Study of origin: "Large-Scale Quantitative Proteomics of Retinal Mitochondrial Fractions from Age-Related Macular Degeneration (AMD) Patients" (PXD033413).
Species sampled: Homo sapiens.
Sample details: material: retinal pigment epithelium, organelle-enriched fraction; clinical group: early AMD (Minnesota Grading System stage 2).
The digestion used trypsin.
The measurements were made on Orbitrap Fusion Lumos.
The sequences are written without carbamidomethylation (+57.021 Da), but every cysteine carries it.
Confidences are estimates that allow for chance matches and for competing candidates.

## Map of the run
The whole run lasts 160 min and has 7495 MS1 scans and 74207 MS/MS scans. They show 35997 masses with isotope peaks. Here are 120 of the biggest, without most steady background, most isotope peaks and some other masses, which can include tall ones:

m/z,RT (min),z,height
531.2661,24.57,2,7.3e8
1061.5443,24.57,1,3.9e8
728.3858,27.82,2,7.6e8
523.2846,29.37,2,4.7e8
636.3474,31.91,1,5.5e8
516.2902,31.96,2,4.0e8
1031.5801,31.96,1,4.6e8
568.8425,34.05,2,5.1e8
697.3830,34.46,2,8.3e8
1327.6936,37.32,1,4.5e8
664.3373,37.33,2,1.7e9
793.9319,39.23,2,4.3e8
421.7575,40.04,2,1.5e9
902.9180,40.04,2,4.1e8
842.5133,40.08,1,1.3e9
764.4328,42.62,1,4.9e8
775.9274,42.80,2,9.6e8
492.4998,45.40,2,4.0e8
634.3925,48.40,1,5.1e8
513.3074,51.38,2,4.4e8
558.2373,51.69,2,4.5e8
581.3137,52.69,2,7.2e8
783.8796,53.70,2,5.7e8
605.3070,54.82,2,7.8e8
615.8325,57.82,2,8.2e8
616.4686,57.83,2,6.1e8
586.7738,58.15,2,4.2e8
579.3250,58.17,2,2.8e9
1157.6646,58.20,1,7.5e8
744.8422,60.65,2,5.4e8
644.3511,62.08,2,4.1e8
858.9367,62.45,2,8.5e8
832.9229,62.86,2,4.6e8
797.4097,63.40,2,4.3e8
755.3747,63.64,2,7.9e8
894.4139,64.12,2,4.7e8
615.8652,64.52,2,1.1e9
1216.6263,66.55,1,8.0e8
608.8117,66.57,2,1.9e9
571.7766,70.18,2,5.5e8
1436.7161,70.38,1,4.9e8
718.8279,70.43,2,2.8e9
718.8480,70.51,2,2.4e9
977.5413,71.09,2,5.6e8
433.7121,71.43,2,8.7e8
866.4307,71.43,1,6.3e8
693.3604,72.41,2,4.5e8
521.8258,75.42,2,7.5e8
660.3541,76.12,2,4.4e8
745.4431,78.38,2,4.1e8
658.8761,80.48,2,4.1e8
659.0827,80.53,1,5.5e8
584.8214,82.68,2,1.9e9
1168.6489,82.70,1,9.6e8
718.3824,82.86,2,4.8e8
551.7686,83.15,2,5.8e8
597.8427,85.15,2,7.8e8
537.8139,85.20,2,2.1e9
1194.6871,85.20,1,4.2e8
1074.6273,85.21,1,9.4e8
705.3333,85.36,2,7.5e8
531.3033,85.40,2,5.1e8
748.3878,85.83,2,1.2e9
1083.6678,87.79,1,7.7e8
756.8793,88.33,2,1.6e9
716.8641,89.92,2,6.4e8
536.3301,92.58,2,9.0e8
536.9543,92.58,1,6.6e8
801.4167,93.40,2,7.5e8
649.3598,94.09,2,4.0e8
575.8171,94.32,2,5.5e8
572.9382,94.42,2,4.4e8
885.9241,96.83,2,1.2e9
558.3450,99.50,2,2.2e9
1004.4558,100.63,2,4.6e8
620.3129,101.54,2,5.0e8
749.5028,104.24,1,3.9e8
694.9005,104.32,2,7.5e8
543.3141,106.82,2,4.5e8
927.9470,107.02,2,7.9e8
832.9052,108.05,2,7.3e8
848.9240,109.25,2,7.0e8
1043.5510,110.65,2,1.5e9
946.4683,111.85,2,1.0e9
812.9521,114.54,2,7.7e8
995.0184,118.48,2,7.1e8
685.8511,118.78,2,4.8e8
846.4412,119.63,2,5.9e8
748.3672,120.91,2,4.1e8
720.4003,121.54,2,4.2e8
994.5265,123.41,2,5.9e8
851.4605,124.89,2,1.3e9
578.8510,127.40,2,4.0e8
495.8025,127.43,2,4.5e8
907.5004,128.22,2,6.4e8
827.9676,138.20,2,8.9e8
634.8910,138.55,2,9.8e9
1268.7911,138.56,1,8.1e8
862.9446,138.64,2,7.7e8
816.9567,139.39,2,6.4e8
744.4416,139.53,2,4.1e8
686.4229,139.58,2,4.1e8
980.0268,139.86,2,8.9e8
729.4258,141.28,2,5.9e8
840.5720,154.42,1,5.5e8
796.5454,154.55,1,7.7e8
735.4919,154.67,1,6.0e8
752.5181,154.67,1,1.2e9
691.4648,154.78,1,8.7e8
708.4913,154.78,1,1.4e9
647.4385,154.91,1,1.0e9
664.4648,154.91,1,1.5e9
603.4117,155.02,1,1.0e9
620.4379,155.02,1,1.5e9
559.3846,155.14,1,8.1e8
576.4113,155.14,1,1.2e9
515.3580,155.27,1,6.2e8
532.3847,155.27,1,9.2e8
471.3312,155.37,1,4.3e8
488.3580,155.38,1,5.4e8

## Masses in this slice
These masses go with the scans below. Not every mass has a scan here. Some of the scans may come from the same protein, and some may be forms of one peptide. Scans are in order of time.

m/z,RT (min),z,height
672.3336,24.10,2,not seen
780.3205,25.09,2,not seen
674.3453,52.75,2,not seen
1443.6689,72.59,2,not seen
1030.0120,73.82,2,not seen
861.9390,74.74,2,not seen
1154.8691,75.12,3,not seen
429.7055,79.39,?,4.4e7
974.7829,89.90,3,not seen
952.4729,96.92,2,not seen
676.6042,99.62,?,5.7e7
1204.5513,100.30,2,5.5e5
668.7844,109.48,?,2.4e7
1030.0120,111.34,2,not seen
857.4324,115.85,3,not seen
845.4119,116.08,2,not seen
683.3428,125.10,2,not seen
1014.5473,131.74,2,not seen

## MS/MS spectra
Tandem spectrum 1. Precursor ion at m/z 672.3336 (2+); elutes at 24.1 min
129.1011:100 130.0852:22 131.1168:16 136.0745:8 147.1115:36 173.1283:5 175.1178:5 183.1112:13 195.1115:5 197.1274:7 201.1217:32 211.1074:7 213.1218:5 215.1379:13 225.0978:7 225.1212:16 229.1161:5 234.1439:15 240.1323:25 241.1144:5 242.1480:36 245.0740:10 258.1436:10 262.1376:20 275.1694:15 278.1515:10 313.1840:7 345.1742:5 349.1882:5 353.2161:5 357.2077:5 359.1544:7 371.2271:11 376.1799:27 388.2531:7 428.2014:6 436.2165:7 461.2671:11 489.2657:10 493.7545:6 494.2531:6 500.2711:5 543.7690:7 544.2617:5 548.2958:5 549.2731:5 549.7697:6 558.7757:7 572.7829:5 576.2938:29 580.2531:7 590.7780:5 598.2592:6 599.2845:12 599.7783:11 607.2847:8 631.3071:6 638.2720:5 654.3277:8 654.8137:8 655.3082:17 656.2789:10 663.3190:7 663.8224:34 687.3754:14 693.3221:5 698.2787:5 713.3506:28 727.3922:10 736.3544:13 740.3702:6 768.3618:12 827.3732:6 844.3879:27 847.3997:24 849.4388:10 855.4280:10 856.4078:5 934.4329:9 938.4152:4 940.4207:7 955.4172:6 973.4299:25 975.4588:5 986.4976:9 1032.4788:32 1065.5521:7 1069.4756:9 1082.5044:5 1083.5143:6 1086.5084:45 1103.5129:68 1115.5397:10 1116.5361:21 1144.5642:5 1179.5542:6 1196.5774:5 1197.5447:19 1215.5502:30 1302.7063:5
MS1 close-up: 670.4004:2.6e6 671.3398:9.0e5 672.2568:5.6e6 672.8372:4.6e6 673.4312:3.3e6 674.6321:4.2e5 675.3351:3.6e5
Possible identities:
1) KEIEMHSINDK (confidence 99%)
Peak identities:
y1-H2O 129.10
y1-NH3 130.09
y1 147.11
b2-H2O 240.13
b2-NH3 241.11
b2 258.14
y2 262.14
b3-H2O 353.22
y3-NH3 359.15
b3 371.23
y3 376.18
b7^2 428.20
y4 489.27
b4 500.27
y9^2 543.77
y5 576.29
b10^2 599.28
y10-NH3^2 599.78
b5 631.31
parent-H2O^2 663.32
parent-NH3^2 663.82
y6 713.35
a6 740.37
b6 768.36
y7-NH3 827.37
y7 844.39
y8-H2O 955.42
y8 973.43
y9-NH3 1069.48
b9 1082.50
b9 isotope 1083.51
y9 1086.51
b10-H2O 1179.55
b10 1197.54
y10 1215.55

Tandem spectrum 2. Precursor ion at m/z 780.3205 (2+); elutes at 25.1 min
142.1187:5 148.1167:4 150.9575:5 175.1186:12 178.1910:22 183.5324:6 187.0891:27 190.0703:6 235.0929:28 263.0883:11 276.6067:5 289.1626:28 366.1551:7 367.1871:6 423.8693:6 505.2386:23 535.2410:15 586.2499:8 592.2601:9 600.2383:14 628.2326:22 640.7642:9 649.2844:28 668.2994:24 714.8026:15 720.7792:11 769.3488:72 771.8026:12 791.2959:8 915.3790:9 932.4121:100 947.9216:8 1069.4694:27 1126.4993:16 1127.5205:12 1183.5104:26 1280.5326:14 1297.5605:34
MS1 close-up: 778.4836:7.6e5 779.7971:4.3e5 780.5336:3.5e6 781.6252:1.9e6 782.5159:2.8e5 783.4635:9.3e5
Possible identities:
1) MMNGGHYTYSENR (confidence 99%)
Peak identities:
y1 175.12
a2 235.09
b2 263.09
y2 289.16
int NGGH 366.16
y4 505.24
y8^2 535.24
y10^2 592.26
a6 600.24
b6 628.23
y11-NH3^2 640.76
y11^2 649.28
y5 668.30
y12^2 714.80
y6 769.35
parent-NH3^2 771.80
b7 791.30
y7-NH3 915.38
y7 932.41
y8 1069.47
y9 1126.50
y10 1183.51
y11-NH3 1280.53
y11 1297.56

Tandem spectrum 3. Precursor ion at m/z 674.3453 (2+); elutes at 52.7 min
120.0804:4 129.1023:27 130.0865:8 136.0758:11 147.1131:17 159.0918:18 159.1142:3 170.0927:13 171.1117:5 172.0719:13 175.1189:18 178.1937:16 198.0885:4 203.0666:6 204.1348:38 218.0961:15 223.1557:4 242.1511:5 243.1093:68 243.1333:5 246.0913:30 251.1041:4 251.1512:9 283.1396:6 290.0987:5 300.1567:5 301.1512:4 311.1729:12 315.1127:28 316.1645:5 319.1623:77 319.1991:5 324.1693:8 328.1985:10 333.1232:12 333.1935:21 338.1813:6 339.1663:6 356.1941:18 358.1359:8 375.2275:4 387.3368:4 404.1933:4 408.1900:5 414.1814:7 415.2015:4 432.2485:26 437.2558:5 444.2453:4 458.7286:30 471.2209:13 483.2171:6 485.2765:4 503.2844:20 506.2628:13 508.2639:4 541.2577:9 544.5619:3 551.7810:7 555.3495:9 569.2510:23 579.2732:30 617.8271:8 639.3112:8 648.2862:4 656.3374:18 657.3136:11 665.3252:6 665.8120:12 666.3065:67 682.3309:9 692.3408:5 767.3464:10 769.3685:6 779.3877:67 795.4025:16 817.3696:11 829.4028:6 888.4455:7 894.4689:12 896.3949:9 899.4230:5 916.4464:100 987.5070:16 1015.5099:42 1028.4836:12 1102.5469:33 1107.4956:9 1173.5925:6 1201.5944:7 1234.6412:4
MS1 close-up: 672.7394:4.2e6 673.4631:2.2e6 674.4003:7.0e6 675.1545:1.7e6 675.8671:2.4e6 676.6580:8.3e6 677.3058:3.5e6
Possible identities: unknown

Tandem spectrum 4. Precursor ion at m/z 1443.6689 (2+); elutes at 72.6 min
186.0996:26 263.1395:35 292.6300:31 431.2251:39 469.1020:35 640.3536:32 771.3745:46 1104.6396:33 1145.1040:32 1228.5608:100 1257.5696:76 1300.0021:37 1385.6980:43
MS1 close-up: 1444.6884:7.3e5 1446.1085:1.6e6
Possible identities:
1) VVGDREN[Deamidated]GSDNLPSSAGSGDKPLSDPAPF (confidence 55%)
2) other (confidence 45%)
Peak identities:
y2 263.14
y4 431.23
b7 771.37
b25^2 1228.56
b12 1257.57

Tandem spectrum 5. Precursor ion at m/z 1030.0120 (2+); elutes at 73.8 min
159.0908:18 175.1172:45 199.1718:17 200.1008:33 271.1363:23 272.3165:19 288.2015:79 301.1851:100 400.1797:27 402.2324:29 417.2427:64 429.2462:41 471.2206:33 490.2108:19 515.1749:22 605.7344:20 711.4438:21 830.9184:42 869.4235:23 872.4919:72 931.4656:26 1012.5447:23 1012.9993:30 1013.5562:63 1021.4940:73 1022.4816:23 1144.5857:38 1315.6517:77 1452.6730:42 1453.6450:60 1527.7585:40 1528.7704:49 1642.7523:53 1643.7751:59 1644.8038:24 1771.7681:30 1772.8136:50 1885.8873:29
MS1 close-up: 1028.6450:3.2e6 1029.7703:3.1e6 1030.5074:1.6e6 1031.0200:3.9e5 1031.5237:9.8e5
Possible identities:
1) AQAEAQQPTFDALRDELR (confidence 99%)
Peak identities:
y1 175.12
b2 200.10
b3 271.14
y2 288.20
b4 400.18
y3 417.24
b5 471.22
y7 872.49
parent-NH3^2 1021.49
y11-NH3 1315.65
b14 1527.76
b14 isotope 1528.77
b15 1642.75

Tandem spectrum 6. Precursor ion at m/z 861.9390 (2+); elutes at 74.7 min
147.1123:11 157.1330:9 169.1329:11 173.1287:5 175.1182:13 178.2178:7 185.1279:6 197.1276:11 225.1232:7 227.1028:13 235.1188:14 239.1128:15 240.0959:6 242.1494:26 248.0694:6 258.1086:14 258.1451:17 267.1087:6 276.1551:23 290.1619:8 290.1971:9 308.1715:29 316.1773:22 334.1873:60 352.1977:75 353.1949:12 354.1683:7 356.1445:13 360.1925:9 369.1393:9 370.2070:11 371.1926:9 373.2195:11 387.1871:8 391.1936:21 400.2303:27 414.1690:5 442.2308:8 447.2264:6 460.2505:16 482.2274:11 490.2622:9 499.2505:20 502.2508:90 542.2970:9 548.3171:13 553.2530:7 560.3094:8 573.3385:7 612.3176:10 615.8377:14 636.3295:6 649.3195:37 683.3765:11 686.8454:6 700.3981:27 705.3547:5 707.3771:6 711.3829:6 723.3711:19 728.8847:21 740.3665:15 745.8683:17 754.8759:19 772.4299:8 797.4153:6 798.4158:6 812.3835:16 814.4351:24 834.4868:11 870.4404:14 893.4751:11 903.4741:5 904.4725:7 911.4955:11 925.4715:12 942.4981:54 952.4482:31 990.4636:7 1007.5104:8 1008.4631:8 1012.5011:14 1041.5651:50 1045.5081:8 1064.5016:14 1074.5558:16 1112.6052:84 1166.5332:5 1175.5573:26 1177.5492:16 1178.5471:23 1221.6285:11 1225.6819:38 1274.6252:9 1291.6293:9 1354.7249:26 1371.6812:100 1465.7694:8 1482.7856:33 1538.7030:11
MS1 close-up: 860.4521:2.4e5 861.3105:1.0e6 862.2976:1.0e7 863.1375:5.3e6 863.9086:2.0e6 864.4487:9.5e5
Possible identities:
1) ITHPVYSLYFPEEK (confidence 99%)
Peak identities:
y1 147.11
b2-H2O 197.13
y2-H2O 258.15
y2 276.16
b3-H2O 334.19
b3 352.20
int PEE 356.14
int PVY 360.19
y3-H2O 387.19
int PVYS 447.23
y4 502.25
b5 548.32
int PVYSL 560.31
y5 649.32
b6 711.38
int PVYSLY 723.37
y12-H2O^2 745.87
y12^2 754.88
b7 798.42
y6 812.38
b8-H2O 893.48
b8 911.50
y7 925.47
y8 1012.50
b9 1074.56
y9 1175.56
b10 1221.63
y10 1274.63
y11 1371.68
Probable second peptide in the scan: AISCLNCMAQLSPTR [z=2] - y1 175.12, b2 185.13, y3 373.22, y4 460.25, y5 573.34, y7 772.43, y8 903.47, y10 1177.55

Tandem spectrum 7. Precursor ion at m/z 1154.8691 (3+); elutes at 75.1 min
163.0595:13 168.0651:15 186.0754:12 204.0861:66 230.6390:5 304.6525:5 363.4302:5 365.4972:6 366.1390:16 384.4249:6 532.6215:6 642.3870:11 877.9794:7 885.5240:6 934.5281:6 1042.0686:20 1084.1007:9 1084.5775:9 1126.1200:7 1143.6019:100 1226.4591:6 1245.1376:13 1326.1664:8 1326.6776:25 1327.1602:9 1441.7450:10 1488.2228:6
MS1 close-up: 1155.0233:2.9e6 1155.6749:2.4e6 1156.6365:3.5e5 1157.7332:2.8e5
Possible identities:
1) TN[Glycan:HexNAc2Hex6]ITLVCKPGDLESAPVLR via the M+1 peak (confidence 90%)
Peak identities:
HexNAc-2H2O 168.07
HexNAc-H2O 186.08
HexNAc 204.09
HexHexNAc 366.14
b6 642.39
y16^2 877.98
y17^2 934.53
Y0^2 1042.07
b10 1084.58
Y1^2 1143.60
Y2^2 1245.14
Y3^2 1326.17
Y3^2 isotope 1326.68
b13 1441.75
Y5^2 1488.22

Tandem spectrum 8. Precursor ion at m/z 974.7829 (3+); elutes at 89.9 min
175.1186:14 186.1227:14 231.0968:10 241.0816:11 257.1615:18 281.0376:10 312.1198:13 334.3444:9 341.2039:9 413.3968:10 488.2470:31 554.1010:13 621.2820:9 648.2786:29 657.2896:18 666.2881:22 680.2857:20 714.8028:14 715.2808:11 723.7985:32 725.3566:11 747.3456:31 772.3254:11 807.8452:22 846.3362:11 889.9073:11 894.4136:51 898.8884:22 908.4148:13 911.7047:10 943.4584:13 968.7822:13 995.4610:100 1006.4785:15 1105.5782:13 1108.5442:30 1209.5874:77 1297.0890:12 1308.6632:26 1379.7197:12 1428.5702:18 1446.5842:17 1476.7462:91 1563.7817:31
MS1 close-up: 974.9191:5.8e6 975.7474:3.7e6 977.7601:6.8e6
Possible identities:
1) EEAGKLDFCDGHSPAVTITFVCPSER (confidence 99%)
Peak identities:
y1 175.12
int GK 186.12
a2 231.10
b2-H2O 241.08
int AGK 257.16
b3-H2O 312.12
y4 488.25
y5 648.28
b12^2 680.29
b13-H2O^2 714.80
b13-NH3^2 715.28
b13^2 723.80
y6 747.35
b14^2 772.33
b15^2 807.85
y7 894.41
b17-H2O^2 898.89
parent-H2O^3 968.78
y8 995.46
y9 1108.54
y10 1209.59
y11 1308.66
b13-H2O 1428.57
b13 1446.58
y13 1476.75
y14 1563.78

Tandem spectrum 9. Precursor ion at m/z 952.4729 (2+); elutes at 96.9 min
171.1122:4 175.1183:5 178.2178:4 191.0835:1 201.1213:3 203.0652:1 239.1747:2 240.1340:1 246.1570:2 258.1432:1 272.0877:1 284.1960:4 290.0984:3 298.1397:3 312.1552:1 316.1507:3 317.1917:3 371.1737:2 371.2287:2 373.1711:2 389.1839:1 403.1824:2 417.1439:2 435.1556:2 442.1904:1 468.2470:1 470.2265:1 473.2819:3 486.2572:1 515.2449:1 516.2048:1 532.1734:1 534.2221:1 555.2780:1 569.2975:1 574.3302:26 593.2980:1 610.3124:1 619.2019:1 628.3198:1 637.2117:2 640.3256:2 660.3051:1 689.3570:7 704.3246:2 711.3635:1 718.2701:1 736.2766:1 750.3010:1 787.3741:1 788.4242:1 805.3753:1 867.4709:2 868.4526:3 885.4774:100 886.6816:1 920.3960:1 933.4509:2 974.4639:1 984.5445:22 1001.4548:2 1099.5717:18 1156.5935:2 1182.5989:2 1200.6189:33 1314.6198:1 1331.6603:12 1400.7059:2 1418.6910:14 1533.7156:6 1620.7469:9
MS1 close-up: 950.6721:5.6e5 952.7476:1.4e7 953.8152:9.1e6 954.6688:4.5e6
Possible identities:
1) GLLSDSMTDVPVDTGVAAR (confidence 99%)
Peak identities:
b2 171.11
y1 175.12
int LS 201.12
int SD 203.07
int TGV-H2O 240.13
y2 246.16
int TGV 258.14
int SDS-H2O 272.09
b3 284.20
int SDS 290.10
int LSD-H2O 298.14
int DVP 312.16
int LSD 316.15
y3 317.19
b4 371.23
int VDTG 373.17
int LSDS 403.18
int DSMT 435.16
b5-H2O 468.25
int PVDTG 470.23
y5 473.28
b5 486.26
b6-H2O 555.28
y6 574.33
y7 689.36
b7 704.32
y8 788.42
b8 805.38
y9-H2O 867.47
y9-NH3 868.45
y9 885.48
b9 920.40
y10 984.54
b10-H2O 1001.45
y11 1099.57
y12-H2O 1182.60
y12 1200.62
y13 1331.66
y14 1418.69
y15 1533.72
y16 1620.75

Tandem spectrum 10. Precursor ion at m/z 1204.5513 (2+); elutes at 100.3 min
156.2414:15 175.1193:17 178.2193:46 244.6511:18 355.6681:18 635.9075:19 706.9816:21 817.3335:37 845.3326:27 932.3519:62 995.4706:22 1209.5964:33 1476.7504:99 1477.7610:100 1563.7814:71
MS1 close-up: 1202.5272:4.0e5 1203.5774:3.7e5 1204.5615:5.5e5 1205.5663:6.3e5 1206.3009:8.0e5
Against scan 8, this peptide measures about 514.24 Da lighter. Shared peaks include that scan's y1, y8, y10, y13 and y14. Moved by the same mass: scan 8's b13 to 932.35 (b8 here).
Possible identities:
1) LDFCDGHSPAVTITFVCPSER (confidence 90%)
Peak identities:
y1 175.12
a7 817.33
b7 845.33
b8 932.35
y8 995.47
y10 1209.60
y13 1476.75
y13 isotope 1477.76
y14 1563.78

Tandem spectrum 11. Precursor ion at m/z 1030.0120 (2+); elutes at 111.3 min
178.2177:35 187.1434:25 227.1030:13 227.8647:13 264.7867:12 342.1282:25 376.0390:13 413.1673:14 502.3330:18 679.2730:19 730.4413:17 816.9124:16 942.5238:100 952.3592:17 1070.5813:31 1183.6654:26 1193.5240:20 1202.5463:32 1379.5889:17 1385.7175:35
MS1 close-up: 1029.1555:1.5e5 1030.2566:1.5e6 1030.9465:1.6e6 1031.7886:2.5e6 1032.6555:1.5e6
Possible identities:
1) TIDENTSDLQPDLDLLTR (confidence 90%)
Peak identities:
a2 187.14
y4 502.33
y6 730.44
y8 942.52
y9 1070.58
y10 1183.67
y12 1385.72

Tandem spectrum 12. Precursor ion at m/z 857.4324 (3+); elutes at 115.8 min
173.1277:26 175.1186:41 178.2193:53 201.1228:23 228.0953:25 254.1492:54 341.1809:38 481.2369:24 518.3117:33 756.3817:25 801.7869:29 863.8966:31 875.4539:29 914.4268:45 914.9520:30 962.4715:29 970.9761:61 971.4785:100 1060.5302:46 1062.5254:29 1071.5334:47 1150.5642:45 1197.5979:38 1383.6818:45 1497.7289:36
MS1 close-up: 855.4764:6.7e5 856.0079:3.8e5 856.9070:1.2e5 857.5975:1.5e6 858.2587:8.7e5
Possible identities:
1) ASISASILTTQNGEHNALEDLVMR (confidence 90%)
Peak identities:
int SI-CO 173.13
y1 175.12
int SI 201.12
b3-H2O 254.15
b4-H2O 341.18
y4 518.31
y15^2 863.90
y7 875.45
y16^2 914.43
y17-NH3^2 962.47
y17^2 970.98
y17^2 isotope 971.48
y9 1060.53
y19-NH3^2 1062.53
y10 1197.60
y12 1383.68
y13 1497.73

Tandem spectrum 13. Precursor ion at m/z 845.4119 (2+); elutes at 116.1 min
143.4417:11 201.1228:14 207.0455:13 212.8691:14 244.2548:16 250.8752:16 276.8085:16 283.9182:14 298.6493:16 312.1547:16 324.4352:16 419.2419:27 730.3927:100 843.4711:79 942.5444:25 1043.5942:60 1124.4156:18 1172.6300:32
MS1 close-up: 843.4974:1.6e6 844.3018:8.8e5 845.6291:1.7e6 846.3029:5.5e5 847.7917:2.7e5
Possible identities:
1) GAEEMETVIPVDVMR[Methyl] (confidence 35%)
2) other (confidence 65%)
Peak identities:
int TV 201.12
int PVD 312.15
y3 419.24
y6 730.39
y7 843.47
y8 942.54
y9 1043.59
y10 1172.63

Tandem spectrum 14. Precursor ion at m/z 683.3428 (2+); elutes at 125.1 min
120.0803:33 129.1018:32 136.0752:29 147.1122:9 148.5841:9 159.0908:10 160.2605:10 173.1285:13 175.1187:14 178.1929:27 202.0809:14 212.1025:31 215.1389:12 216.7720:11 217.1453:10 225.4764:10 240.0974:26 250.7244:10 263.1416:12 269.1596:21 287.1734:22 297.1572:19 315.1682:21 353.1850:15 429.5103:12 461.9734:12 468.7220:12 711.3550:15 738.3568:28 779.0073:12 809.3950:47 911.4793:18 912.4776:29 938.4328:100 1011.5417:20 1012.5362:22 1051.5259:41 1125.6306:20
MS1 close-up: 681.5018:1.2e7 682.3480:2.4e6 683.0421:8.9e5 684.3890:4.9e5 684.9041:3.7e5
Possible identities:
1) GGSLIEAFETWR (confidence 99%)
Peak identities:
imm F 120.08
imm W 159.09
y1 175.12
b3 202.08
a4 287.17
b4-H2O 297.16
b4 315.17
y5 738.36
y6 809.40
y7 938.43
y8 1051.53

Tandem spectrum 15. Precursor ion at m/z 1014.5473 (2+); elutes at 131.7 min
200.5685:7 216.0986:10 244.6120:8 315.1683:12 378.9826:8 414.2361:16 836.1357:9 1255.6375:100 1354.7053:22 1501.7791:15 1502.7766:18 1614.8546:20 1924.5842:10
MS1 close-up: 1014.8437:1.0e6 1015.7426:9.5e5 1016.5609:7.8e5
Possible identities:
1) NTVVLFVPQQE[Methyl]AWVVER (confidence 15%)
2) NTVVLFVPQQEAWVVE[Methyl]R (confidence 15%)
3) NTVVLFVPQQEAWVVER[Methyl] (confidence 5%)
4) other (confidence 65%)
Localization is not certain.
Peak identities under the best match:
b2 216.10
b3 315.17
b4 414.24
y10 1255.64
y11 1354.71
y12 1501.78
y12 isotope 1502.78
y13 1614.85

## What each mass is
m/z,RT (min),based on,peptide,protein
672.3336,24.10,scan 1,KEIEMHSINDK,KDSR
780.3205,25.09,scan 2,MMNGGHYTYSENR,PARK7
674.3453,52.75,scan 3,unknown,-
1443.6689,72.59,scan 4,VVGDREN[Deamidated]GSDNLPSSAGSGDKPLSDPAPF (uncertain),"TPD52L2, if the peptide is right"
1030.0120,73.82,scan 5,AQAEAQQPTFDALRDELR,PLEC
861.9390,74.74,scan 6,ITHPVYSLYFPEEK,SEC63
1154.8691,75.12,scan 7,TN[Glycan:HexNAc2Hex6]ITLVCKPGDLESAPVLR via the M+1 peak,IGF2R
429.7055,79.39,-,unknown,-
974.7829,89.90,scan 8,EEAGKLDFCDGHSPAVTITFVCPSER,IGF2R
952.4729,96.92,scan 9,GLLSDSMTDVPVDTGVAAR,TPD52L2
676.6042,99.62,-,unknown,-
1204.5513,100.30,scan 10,LDFCDGHSPAVTITFVCPSER,IGF2R
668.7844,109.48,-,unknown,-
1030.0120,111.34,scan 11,TIDENTSDLQPDLDLLTR,PLCE1
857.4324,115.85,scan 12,ASISASILTTQNGEHNALEDLVMR,PLCE1
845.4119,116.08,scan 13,GAEEMETVIPVDVMR[Methyl] (only a guess),"PARK7, if the peptide is right"
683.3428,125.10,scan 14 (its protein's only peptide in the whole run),GGSLIEAFETWR,DPYS (rests on one peptide)
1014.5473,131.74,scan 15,NTVVLFVPQQE[Methyl]AWVVER (only a guess),"STOML2, if the peptide is right"

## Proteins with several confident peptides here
- Scans 7, 8 and 10: 3 peptides of Cation-independent mannose-6-phosphate receptor (IGF2R, P11717). These scans cover residues 267-292 and 580-598 of its 2491 residues.
- Scans 11 and 12: 2 peptides of 1-phosphatidylinositol 4,5-bisphosphate phosphodiesterase epsilon-1 (PLCE1, Q9P212). These scans cover residues 577-600 and 1259-1276 of its 2302 residues.